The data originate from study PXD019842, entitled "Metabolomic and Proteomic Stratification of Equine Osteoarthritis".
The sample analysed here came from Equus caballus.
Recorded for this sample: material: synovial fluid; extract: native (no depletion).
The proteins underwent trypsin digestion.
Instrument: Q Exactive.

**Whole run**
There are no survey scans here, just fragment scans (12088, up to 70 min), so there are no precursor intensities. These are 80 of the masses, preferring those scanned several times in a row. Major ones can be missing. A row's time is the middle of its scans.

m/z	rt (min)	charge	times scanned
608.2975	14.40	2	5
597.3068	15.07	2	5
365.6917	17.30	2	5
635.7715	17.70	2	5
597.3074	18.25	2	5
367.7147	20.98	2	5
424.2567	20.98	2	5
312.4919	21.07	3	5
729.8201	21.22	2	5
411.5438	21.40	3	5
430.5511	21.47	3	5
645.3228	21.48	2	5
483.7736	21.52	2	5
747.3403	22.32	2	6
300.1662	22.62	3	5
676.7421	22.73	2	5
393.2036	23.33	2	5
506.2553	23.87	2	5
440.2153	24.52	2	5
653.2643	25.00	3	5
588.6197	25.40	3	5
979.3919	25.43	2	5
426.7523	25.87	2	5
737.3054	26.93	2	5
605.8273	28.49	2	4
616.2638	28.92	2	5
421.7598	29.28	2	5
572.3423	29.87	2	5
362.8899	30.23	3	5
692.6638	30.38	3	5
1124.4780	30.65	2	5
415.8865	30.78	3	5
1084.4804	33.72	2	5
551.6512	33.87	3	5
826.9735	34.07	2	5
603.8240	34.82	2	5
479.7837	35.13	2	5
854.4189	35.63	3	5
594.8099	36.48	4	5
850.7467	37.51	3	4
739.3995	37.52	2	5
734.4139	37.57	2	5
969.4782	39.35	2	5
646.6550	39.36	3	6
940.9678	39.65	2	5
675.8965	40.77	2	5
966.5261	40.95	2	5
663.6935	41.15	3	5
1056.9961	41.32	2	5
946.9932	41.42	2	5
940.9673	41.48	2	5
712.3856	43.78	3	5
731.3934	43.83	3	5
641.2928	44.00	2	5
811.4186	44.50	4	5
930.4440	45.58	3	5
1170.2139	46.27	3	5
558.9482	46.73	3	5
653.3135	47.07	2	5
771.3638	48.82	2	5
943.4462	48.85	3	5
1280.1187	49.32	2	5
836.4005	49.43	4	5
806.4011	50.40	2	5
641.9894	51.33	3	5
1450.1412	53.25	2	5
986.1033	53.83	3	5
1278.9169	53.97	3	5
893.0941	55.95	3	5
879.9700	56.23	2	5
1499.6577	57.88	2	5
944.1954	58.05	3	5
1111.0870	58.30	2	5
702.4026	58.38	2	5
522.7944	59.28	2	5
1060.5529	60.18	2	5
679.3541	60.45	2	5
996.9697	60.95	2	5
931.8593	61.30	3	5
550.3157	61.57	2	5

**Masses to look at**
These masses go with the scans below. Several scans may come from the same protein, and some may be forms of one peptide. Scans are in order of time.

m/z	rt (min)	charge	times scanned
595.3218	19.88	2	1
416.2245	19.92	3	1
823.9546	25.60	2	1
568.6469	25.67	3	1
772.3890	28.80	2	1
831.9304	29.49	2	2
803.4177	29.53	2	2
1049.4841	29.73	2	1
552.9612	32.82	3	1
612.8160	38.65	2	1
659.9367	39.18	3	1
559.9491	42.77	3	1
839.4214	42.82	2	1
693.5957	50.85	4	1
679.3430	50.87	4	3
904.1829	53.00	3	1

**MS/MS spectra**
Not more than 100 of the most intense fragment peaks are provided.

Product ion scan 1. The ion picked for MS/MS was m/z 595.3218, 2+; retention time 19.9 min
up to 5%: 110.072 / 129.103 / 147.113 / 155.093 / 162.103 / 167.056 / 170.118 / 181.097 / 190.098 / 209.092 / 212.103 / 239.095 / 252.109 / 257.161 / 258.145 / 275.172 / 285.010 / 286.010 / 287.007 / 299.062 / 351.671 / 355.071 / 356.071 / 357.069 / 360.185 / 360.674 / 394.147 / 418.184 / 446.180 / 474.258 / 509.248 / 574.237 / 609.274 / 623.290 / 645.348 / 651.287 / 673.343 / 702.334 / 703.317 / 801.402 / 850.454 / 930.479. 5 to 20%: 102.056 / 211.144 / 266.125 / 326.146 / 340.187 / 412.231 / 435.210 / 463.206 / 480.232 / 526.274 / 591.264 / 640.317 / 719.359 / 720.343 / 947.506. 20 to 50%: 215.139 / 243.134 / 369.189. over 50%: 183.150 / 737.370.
Assigned peaks:
int(PI-CO)	183.150
y6	737.370
a2	215.139
b2	243.134
y6^2+	369.189
int(PI)	211.144
y6-NH3	720.343
int(PNNH)	463.206
int(PNNHQ)	591.264
y8	947.506
y3	412.231
int(PNN)	326.146
imm(E)	102.056
y4	526.274
b3	340.187
int(HQ)	266.125
y5	640.317
int(PN)	212.103
imm(H)	110.072
y2-NH3	258.145
y6-NH3^2+	360.674
y2	275.172
y2-H2O	257.161
y8-NH3	930.479
y7	850.454
int(PIPNNH)	673.343
int(NH)	252.109
y4-NH3	509.248
y5-NH3	623.290
y1-H2O	129.103
y1	147.113
y8^2+	474.258
Peptide matches:
#1 IEPIPNNHQK, probability 0.99
From: Immunoglobulin heavy constant mu (IGHM, A0A3Q2I9S7)

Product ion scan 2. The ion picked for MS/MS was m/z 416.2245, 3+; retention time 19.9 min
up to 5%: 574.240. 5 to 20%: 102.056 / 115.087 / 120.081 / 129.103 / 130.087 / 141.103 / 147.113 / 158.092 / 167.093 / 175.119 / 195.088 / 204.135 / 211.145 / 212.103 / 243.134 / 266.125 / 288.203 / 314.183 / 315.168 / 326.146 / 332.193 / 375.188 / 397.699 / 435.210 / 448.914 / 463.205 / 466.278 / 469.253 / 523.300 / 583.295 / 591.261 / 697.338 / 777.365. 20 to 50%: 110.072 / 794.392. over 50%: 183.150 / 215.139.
Assigned peaks: none made
Peptide matches: no reliable match

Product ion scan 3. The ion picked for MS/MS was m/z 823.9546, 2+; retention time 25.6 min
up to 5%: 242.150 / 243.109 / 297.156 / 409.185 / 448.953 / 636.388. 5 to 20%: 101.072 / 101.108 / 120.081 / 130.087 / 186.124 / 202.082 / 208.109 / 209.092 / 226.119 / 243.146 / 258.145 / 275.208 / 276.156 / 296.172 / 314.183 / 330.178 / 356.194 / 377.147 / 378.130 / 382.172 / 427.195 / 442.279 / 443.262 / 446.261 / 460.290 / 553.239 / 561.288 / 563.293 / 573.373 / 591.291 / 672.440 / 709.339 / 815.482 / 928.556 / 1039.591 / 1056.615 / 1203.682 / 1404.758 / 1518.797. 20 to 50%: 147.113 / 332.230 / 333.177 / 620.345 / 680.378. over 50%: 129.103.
Assigned peaks:
y1-H2O	129.103
y1	147.113
y3	332.230
imm(F)	120.081
imm(Q)	101.072
y5	573.373
y1-NH3	130.087
y4	460.290
b2-NH3	226.119
a1	101.108
int(QLN)	356.194
y7	815.482
y8	928.556
y9	1056.615
y9-NH3	1039.591
y10	1203.682
y12	1404.758
b4-NH3	427.195
y2	275.208
y4-H2O	442.279
int(QGK)	314.183
y13	1518.797
y4-NH3	443.262
b5	591.291
b3	330.178
b2	243.146
a5	563.293
Peptide matches:
#1 KNSNFQLNQLQGKK, probability 0.99
From: Serotransferrin (TF, P27425)

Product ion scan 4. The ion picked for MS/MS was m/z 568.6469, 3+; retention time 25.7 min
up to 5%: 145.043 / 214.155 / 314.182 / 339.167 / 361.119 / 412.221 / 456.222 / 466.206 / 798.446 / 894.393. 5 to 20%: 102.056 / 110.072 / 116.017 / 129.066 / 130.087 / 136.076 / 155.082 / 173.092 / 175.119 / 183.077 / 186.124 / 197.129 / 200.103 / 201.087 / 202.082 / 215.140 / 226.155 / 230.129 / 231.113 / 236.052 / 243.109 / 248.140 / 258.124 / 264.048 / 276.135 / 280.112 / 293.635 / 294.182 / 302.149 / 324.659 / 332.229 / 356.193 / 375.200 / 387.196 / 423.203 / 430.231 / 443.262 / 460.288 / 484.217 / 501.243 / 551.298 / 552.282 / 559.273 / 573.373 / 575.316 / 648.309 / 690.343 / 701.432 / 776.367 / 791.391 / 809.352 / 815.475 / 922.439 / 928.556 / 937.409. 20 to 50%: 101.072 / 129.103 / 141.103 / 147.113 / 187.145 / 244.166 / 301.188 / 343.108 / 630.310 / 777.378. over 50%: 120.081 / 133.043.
Compared with scan 3, the neutral mass is about 57.02 Da heavier. Recurring here: scan 3's y1, y3, y4, y5, y7 and y8. Shifted by that mass: scan 3's b3 to 387.196, b5 to 648.309.
Assigned peaks:
imm(F)	120.081
y1-H2O	129.103
imm(Q)	101.072
y1	147.113
y7	815.475
y1-NH3	130.087
b1	186.124
b4	501.243
y5	573.373
y3	332.229
b4-NH3	484.217
int(QLN)	356.193
y8	928.556
y4	460.288
b6	776.367
b5	648.309
y4-NH3	443.262
b3	387.196
y6	701.432
b5^2+	324.659
int(QGK)	314.182
y7-NH3	798.446
Peptide matches:
#1 [Carbamidomethyl]-KNSNFQLNQLQGKK, probability 0.70
#2 K[Carbamidomethyl]NSNFQLNQLQGKK, probability 0.15
Too few site-determining ions to place the modification firmly.
From: Serotransferrin (TF, P27425)

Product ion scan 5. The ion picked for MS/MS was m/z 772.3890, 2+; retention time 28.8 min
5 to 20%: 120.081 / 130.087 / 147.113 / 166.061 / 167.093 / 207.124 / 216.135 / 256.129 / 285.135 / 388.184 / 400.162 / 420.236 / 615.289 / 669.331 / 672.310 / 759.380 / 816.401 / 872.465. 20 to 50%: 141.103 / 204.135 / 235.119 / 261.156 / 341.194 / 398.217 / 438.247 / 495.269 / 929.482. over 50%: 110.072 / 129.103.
Assigned peaks:
imm(H)	110.072
y1-H2O	129.103
y2	204.135
y4	495.269
y8	929.482
y3	398.217
y7	816.401
int(FH)	285.135
int(DFH)	400.162
y6	669.331
b5	615.289
y1-NH3	130.087
imm(F)	120.081
y1	147.113
b2	216.135
Peptide matches:
#1 SKDFHLFSSPH[Carbamidomethyl]GK, probability 0.30
#2 [Carbamidomethyl]-SKDFHLFSSPHGK, probability 0.20
#3 SKD[Carbamidomethyl]FHLFSSPHGK, probability 0.15
#4 SKDFH[Carbamidomethyl]LFSSPHGK, probability 0.05
#5 something unlisted, probability 0.30
Too few site-determining ions to place the modification firmly.
From: Serotransferrin (TF, P27425), if the peptide is right

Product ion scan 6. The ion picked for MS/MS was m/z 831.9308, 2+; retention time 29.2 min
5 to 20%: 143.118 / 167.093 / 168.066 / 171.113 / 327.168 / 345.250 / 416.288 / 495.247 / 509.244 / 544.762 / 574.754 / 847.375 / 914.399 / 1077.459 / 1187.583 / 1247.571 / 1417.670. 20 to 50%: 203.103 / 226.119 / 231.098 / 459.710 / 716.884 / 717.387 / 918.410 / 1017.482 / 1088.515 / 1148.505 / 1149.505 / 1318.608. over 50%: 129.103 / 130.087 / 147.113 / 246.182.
Assigned peaks:
y1	147.113
y1-NH3	130.087
y1-H2O	129.103
y2	246.182
a2	203.103
b11	1318.608
b2	231.098
b9 isotope	1149.505
b9	1148.505
int(PQ)	226.119
y12^2+ isotope	717.387
y12^2+	716.884
int(AV)	171.113
int(PQTH[Carbamidomethyl]YY)	847.375
b10	1247.571
y3	345.250
y4	416.288
int(AV-CO)	143.118
b7	914.399
b8	1077.459
b9^2+	574.754
b12	1417.670
int(PQT)	327.168
Peptide matches:
#1 TEPQTH[Carbamidomethyl]YYAVAVVK, probability 0.70
#2 something unlisted, probability 0.30
From: Serotransferrin (TF, P27425), if the peptide is right

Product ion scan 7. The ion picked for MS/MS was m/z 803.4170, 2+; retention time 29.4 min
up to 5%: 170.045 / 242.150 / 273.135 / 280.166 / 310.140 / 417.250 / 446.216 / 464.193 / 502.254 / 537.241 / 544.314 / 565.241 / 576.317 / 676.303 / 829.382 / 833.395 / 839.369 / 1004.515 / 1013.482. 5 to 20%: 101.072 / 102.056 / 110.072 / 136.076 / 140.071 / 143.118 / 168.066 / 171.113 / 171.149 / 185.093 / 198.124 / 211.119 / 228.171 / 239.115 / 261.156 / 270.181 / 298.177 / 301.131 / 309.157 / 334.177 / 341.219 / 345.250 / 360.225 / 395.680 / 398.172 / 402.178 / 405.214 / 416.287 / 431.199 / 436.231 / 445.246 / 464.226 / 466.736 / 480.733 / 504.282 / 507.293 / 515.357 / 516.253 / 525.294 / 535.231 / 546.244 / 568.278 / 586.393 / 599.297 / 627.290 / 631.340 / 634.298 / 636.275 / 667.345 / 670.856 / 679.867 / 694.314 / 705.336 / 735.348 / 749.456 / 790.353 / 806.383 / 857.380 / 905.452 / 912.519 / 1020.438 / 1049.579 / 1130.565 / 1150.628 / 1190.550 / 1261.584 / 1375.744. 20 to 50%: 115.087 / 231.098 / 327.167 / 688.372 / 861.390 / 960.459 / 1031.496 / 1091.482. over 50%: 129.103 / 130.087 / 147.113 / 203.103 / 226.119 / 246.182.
Assigned peaks:
y1	147.113
y2	246.182
y1-H2O	129.103
int(PQ)	226.119
y1-NH3	130.087
a2	203.103
y12^2+	688.372
b2	231.098
int(PQT)	327.167
b9	1091.482
imm(H)	110.072
y8	912.519
y4	416.287
y10	1150.628
y7	749.456
int(PQTHY)	627.290
b11	1261.584
int(PQTH)	464.226
b7	857.380
y3	345.250
int(PQ-CO)	198.124
int(TH)	239.115
int(AV)	171.113
b10	1190.550
int(PQTHYY)	790.353
y9	1049.579
int(PQT-H2O)	309.157
int(AV-CO)	143.118
imm(Y)	136.076
y2-H2O	228.171
y6	586.393
int(YAVA)	405.214
int(THY)	402.178
int(HY)	301.131
b8	1020.438
y5	515.357
imm(Q)	101.072
y12	1375.744
int(HYYA)	535.231
int(YAV)	334.177
y11-NH3^2+	631.340
b9^2+	546.244
int(YYA)	398.172
int(AVAV)	341.219
int(VAV)	270.181
b6	694.314
y12-NH3^2+	679.867
imm(E)	102.056
int(TH-CO)	211.119
y9^2+	525.294
b9-H2O^2+	537.241
int(AVA)	242.150
int(HYY)	464.193
a7	829.382
b3-H2O	310.140
b7-H2O	839.369
int(HY-CO)	273.135
b6-H2O	676.303
int(THYY)	565.241
Peptide matches:
#1 TEPQTHYYAVAVVK, probability 0.99
From: Serotransferrin (TF, P27425)

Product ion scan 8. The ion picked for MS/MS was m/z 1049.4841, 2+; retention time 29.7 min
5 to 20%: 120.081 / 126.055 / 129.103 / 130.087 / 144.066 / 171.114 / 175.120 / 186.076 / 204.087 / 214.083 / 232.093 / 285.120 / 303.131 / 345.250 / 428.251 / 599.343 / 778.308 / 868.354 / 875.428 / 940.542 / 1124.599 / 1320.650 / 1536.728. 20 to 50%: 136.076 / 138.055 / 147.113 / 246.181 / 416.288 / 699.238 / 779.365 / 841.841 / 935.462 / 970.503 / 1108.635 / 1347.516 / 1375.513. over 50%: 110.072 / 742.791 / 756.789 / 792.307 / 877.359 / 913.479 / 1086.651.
Assigned peaks:
imm(H)	110.072
b15^2+	792.307
b14^2+	756.789
b17^2+	877.359
b16^2+	841.841
b13	1375.513
y4	416.288
y2	246.181
imm(Y)	136.076
y1	147.113
a13	1347.516
b4-H2O	285.120
y1-H2O	129.103
b8	778.308
y12	1320.650
b3	232.093
b3-H2O	214.083
b17-H2O^2+	868.354
y3	345.250
y14	1536.728
b4	303.131
int(AV)	171.114
y1-NH3	130.087
Peptide matches:
#1 SGSAC[Carbamidomethyl]VDTPEEGYHAVAVVK plus a sodium ion in place of a proton (+21.982 Da), site not determined, probability 0.90
From: Serotransferrin (TF, P27425)

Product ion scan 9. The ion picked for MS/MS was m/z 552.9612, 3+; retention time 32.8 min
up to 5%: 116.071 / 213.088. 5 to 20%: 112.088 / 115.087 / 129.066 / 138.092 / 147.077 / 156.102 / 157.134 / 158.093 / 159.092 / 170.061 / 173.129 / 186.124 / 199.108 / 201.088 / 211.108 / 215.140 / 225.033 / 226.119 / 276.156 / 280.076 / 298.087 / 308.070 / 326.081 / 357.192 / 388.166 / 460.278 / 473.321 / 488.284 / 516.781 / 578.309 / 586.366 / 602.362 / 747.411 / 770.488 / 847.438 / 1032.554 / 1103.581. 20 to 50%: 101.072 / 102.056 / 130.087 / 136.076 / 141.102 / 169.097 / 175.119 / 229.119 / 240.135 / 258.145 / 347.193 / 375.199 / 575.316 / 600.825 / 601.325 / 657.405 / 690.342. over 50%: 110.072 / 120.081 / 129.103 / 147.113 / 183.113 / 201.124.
Assigned peaks:
a2	201.124
y1-H2O	129.103
y1	147.113
y10^2+ isotope	601.325
y10^2+	600.825
y1-NH3	130.087
b2	229.119
a1	102.056
y3	347.193
y2-H2O	258.145
y2	276.156
y7	847.438
int(C[Carbamidomethyl]NL)	388.166
y4	460.278
y9	1103.581
b2-H2O	211.108
y8^2+	516.781
y8	1032.554
Peptide matches:
#1 EVIDPAK[Carbamidomethyl]C[Carbamidomethyl]NLLAEK, probability 0.90
From: Alpha-2-HS-glycoprotein (AHSG, A0A5F5Q0V8)

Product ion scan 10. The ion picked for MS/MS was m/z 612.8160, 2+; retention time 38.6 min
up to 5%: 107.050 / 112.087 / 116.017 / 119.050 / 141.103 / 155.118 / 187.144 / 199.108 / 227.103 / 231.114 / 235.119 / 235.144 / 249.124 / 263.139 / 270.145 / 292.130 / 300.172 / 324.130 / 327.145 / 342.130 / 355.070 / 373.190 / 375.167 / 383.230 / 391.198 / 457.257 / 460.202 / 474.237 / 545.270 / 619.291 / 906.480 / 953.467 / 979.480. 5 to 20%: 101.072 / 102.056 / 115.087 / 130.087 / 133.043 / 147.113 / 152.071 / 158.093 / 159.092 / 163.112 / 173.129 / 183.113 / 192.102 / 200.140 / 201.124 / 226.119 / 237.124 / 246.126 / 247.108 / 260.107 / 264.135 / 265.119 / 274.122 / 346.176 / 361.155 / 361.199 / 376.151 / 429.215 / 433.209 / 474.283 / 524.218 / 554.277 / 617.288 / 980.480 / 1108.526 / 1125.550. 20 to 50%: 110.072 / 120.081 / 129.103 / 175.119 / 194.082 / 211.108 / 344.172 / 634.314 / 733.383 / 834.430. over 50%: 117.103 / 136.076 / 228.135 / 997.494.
Assigned peaks:
y7	997.494
b2	228.135
imm(Y)	136.076
y6	834.430
y1	175.119
b2-NH3	211.108
y4	634.314
y5	733.383
y2-NH3	344.172
int(C[Carbamidomethyl]I-CO)	246.126
imm(C(cam))	133.043
int(YT-H2O)	247.108
y2	361.199
y8-NH3	1108.526
imm(Q)	101.072
int(TV-CO)	173.129
imm(W)	159.092
int(YT-CO)	237.124
y3	474.283
int(C[Carbamidomethyl]I)	274.122
a2	200.140
int(YT)	265.119
int(TV)	201.124
int(TV-H2O)	183.113
y4-NH3	617.288
int(TVC[Carbamidomethyl])	361.155
int(VC[Carbamidomethyl])	260.107
y1-NH3	158.093
int(YTVC[Carbamidomethyl])	524.218
y8-H2O^2+	554.277
y7-H2O isotope	980.480
int(QY-CO)	264.135
y8	1125.550
y7-H2O	979.480
int(QY)	292.130
y3-NH3	457.257
imm(R-NH3)	112.087
int(IW)	300.172
b4-H2O	474.237
b3	391.198
b3-H2O	373.190
int(C[Carbamidomethyl]IW)	460.202
Peptide matches:
#1 VQYTVC[Carbamidomethyl]IWR, probability 0.99
From: C4a anaphylatoxin (LOC100059239, A0A9L0R7H5)

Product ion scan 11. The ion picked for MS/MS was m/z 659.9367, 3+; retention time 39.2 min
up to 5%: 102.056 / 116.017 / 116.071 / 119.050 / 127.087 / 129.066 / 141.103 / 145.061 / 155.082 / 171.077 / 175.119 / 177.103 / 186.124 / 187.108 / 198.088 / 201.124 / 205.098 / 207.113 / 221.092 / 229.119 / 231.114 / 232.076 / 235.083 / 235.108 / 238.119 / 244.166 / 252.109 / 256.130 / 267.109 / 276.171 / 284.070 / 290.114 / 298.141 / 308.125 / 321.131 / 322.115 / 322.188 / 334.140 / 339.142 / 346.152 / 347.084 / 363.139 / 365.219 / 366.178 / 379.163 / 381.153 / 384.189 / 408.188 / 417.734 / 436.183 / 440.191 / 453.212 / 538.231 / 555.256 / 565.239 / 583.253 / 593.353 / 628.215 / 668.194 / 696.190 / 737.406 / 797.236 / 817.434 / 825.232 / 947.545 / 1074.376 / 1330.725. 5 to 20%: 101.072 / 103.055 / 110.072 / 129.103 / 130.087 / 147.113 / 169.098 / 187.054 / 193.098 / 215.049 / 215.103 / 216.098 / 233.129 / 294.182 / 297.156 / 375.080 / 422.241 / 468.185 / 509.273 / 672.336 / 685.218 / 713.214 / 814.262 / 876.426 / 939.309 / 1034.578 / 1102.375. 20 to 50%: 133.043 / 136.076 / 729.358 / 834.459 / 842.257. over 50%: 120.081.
Assigned peaks:
imm(F)	120.081
imm(Y)	136.076
b7	842.257
y7	729.358
imm(C(cam))	133.043
y2	294.182
y1-H2O	129.103
imm(H)	110.072
y5	509.273
b6	713.214
y1	147.113
y8	876.426
a2	187.054
b8	939.309
b3	375.080
int(GY-CO)	193.098
int(SGA)	216.098
y4	422.241
a6	685.218
y1-NH3	130.087
b2	215.049
b9	1102.375
int(SNHE)	468.185
y6	672.336
int(GA-CO)	101.072
a7	814.262
int(HE)	267.109
imm(E)	102.056
int(AC[Carbamidomethyl])	232.076
y3	365.219
b7-NH3	825.232
a9	1074.376
a1	116.017
int(NHE)	381.153
int(SNH)	339.142
y2-H2O	276.171
a3	347.084
int(FG)	205.098
int(GY)	221.092
int(GYS)	308.125
int(YSGA)	379.163
int(SG)	145.061
int(SGA-H2O)	198.088
int(FG-CO)	177.103
int(NH)	252.109
int(SNH-H2O)	321.131
int(GYS-H2O)	290.114
int(GA)	129.066
b6-NH3	696.190
Peptide matches:
#1 C[Pyro-carbamidomethyl]AC[Carbamidomethyl]SNHEPYFGYSGAFK, probability 0.75
#2 something unlisted, probability 0.25
From: Serotransferrin (TF, P27425), if the peptide is right

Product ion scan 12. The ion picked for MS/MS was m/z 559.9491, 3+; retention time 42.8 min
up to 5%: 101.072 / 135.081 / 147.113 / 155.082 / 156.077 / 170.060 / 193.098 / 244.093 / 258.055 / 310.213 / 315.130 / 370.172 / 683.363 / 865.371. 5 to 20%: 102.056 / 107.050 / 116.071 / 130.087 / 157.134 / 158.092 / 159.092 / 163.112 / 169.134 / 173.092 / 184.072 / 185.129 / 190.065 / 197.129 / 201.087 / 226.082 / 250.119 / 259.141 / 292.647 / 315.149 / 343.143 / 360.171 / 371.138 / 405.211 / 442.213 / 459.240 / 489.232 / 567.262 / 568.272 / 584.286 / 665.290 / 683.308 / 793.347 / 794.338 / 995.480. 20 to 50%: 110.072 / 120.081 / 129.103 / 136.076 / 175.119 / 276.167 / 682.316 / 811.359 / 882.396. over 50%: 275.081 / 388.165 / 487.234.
Assigned peaks:
b3	388.165
b4	487.234
b2	275.081
y7	882.396
y2	276.167
y1	175.119
imm(Y)	136.076
y6	811.359
y5	682.316
imm(E)	102.056
a3	360.171
a4	459.240
y4	568.272
y8	995.480
y1-NH3	158.092
y3	405.211
int(VP-CO)	169.134
a1	190.065
b5	584.286
int(AE)	201.087
y2-NH3	259.141
int(LA-CO)	157.134
int(VP)	197.129
y5-NH3	665.290
int(AE-CO)	173.092
int(LA)	185.129
y6-NH3	794.338
y6-H2O	793.347
int(EN-H2O)	226.082
y7-NH3	865.371
int(EN)	244.093
int(AEN)	315.130
int(LVP)	310.213
Peptide matches:
#1 [Carbamidomethyl]-C[Carbamidomethyl]GLVPVLAENYETR, probability 0.75
#2 something unlisted, probability 0.25
From: Serotransferrin (TF, P27425), if the peptide is right

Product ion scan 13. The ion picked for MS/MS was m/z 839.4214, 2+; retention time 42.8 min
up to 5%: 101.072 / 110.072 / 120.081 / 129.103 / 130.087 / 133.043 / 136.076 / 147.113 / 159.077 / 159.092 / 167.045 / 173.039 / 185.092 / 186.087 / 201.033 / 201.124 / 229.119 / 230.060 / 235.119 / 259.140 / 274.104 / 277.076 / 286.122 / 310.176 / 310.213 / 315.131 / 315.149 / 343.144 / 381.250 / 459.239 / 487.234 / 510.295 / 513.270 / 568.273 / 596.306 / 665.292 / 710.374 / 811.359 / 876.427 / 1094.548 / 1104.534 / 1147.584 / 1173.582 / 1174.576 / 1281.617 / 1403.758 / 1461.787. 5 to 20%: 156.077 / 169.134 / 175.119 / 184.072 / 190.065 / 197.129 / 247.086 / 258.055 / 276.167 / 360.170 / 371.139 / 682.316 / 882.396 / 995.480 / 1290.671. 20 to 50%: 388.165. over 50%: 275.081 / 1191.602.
Assigned peaks:
b2	275.081
y10	1191.602
b3	388.165
a3	360.170
a2	247.086
y2	276.167
y11	1290.671
a1	190.065
int(VP)	197.129
y8	995.480
int(VP-CO)	169.134
y7	882.396
y1	175.119
y5	682.316
b4	487.234
int(LVP)	310.213
y9	1094.548
a4	459.239
y10-NH3	1174.576
y6	811.359
y10-H2O	1173.582
int(PVLA)	381.250
imm(Y)	136.076
y5-NH3	665.292
y12	1403.758
imm(C(cam))	133.043
int(PVLAE)	510.295
y4	568.273
y2-NH3	259.140
y10^2+	596.306
int(AEN)	315.131
Peptide matches:
#1 [Carbamidomethyl]-C[Carbamidomethyl]GLVPVLAENYETR, probability 0.75
#2 something unlisted, probability 0.25
From: Serotransferrin (TF, P27425), if the peptide is right

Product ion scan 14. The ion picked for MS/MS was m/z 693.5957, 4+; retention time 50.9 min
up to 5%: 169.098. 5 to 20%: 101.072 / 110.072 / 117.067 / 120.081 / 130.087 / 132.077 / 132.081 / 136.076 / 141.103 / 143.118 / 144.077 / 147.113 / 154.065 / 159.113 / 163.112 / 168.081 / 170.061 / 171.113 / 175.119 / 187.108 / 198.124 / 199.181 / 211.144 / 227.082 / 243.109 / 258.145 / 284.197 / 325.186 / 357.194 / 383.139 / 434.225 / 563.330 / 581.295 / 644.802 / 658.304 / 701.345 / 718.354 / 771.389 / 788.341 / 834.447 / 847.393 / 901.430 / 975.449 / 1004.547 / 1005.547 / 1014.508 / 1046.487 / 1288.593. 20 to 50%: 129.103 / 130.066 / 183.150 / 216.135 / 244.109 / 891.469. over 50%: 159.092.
Assigned peaks:
imm(W)	159.092
y1-H2O	129.103
int(WG)	244.109
y2-NH3^2+	130.066
a2	159.113
y9	1046.487
int(GL)	171.113
int(GL-CO)	143.118
int(IWG)	357.194
b8	901.430
b7	788.341
y6	718.354
imm(H)	110.072
imm(F)	120.081
y5	581.295
y1	147.113
y4	434.225
y11	1288.593
y1-NH3	130.087
int(NQ)	243.109
y7	847.393
imm(Q)	101.072
y12^2+	701.345
y2-H2O	258.145
y11^2+	644.802
b2	187.108
int(GLL)	284.197
y8	975.449
b9	1014.508
b2-H2O	169.098
Peptide matches:
#1 SVDGK[Carbamidomethyl]EDLIWGLLNQAQEHFGTEK, probability 0.25
#2 SVDGKE[Carbamidomethyl]DLIWGLLNQAQEHFGTEK, probability 0.15
#3 SVDGKED[Carbamidomethyl]LIWGLLNQAQEHFGTEK, probability 0.10
#4 SVD[Carbamidomethyl]GKEDLIWGLLNQAQEHFGTEK, probability 0.10
#5 something unlisted, probability 0.40
Too few site-determining ions to place the modification firmly.
From: Serotransferrin (TF, P27425), if the peptide is right

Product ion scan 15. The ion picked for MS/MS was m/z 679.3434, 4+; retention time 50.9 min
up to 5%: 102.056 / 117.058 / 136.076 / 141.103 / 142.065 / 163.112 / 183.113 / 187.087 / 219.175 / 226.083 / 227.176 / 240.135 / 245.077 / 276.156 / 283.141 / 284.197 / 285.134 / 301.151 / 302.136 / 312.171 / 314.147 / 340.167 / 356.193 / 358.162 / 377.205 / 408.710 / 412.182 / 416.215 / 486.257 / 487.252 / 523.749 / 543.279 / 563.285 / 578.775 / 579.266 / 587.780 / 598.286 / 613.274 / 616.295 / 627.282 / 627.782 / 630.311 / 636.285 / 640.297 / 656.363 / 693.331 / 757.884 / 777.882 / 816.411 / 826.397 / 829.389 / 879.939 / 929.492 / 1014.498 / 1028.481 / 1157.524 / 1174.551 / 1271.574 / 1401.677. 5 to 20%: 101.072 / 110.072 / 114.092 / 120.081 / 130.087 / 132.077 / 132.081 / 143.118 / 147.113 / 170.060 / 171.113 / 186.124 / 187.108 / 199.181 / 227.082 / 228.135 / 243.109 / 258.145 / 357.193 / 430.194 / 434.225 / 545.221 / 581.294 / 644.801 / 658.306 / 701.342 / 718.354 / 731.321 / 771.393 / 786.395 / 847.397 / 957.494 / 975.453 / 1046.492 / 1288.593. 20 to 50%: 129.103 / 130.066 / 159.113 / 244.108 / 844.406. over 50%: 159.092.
Assigned peaks:
imm(W)	159.092
a2	159.113
int(WG)	244.108
y1-H2O	129.103
b8	844.406
y9	1046.492
b7	731.321
y5	581.294
y6	718.354
int(IWG)	357.193
b2	187.108
b9	957.494
int(GL-CO)	143.118
y11	1288.593
y4	434.225
y1	147.113
int(NQ)	243.109
y8	975.453
y7	847.397
imm(H)	110.072
imm(F)	120.081
int(GL)	171.113
y1-NH3	130.087
y12^2+	701.342
int(LN)	228.135
y11^2+	644.801
imm(Q)	101.072
y14^2+	786.395
int(DGKE)	430.194
int(GK)	186.124
int(LI-CO)	199.181
y2-H2O	258.145
int(DGK)	301.151
y10	1174.551
int(EDL)	358.162
a8	816.411
b6	616.295
b5	487.252
y10-NH3	1157.524
y10-NH3^2+	579.266
b8-H2O	826.397
b6-H2O	598.286
int(NQA)	314.147
y2	276.156
int(GLL)	284.197
y3	377.205
y12	1401.677
int(LI)	227.176
int(ED)	245.077
imm(E)	102.056
int(LNQ)	356.193
a9	929.492
y7-H2O	829.389
y4-H2O	416.215
y9-H2O	1028.481
b3	302.136
y14-NH3^2+	777.882
y9^2+	523.749
y11-NH3	1271.574
y10^2+	587.780
int(HF)	285.134
y5-H2O	563.285
y13^2+	757.884
int(KEDL)	486.257
y10-H2O^2+	578.775
y11-NH3^2+	636.285
Peptide matches:
#1 SVDGKEDLIWGLLNQAQEHFGTEK, probability 0.99
From: Serotransferrin (TF, P27425)

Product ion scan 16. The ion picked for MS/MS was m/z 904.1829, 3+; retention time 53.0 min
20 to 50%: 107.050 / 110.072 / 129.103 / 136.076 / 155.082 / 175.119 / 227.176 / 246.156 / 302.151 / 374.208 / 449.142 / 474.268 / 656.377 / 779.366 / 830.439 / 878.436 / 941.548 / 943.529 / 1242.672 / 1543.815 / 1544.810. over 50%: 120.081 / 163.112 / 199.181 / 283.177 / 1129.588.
Assigned peaks:
a2	199.181
y10	1129.588
imm(F)	120.081
int(PGK)	283.177
int(PG)	155.082
y7	830.439
y2	246.156
int(PGF)	302.151
y14 isotope	1544.810
y14	1543.815
y4	474.268
y11	1242.672
b2	227.176
y8	943.529
int(PGKPYI)	656.377
imm(Y)	136.076
y1	175.119
int(PYI)	374.208
Peptide matches:
#1 IIPGKPYILTAPGFLGEIQLDVEAR, probability 0.90
From: C4a anaphylatoxin (LOC100059239, A0A9L0R7H5)

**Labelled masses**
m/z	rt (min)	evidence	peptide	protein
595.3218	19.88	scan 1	IEPIPNNHQK	IGHM
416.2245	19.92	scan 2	unknown	-
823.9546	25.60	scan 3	KNSNFQLNQLQGKK	TF
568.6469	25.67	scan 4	[Carbamidomethyl]-KNSNFQLNQLQGKK (site uncertain)	TF
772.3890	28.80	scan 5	SKDFHLFSSPH[Carbamidomethyl]GK (only a guess)	TF, if the peptide is right
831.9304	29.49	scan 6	TEPQTH[Carbamidomethyl]YYAVAVVK (uncertain)	TF, if the peptide is right
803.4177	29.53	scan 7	TEPQTHYYAVAVVK	TF
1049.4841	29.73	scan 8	SGSAC[Carbamidomethyl]VDTPEEGYHAVAVVK with a sodium ion in place of a proton (+21.982 Da) (unlocalised)	TF
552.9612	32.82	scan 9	EVIDPAK[Carbamidomethyl]C[Carbamidomethyl]NLLAEK	AHSG
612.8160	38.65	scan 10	VQYTVC[Carbamidomethyl]IWR	C4a anaphylatoxin (A0A9L0R7H5)
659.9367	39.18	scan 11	C[Pyro-carbamidomethyl]AC[Carbamidomethyl]SNHEPYFGYSGAFK (uncertain)	TF, if the peptide is right
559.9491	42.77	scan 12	[Carbamidomethyl]-C[Carbamidomethyl]GLVPVLAENYETR (uncertain)	TF, if the peptide is right
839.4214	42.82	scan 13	[Carbamidomethyl]-C[Carbamidomethyl]GLVPVLAENYETR (uncertain)	TF, if the peptide is right
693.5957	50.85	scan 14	SVDGK[Carbamidomethyl]EDLIWGLLNQAQEHFGTEK (only a guess)	TF, if the peptide is right
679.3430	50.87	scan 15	SVDGKEDLIWGLLNQAQEHFGTEK	TF
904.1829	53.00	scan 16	IIPGKPYILTAPGFLGEIQLDVEAR	C4a anaphylatoxin (A0A9L0R7H5)

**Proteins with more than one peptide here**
- Scans 3, 4, 7, 8 and 15: 4 peptides of Serotransferrin (TF, P27425). These scans cover residues 105-132, 276-299 and 437-456 of its 706 residues. Scans 5, 6, 11, 12, 13 and 14 may belong here too.
- Scans 10 and 16: 2 peptides of C4a anaphylatoxin (LOC100059239, A0A9L0R7H5). These scans cover residues 245-269 and 1466-1474 of its 1744 residues.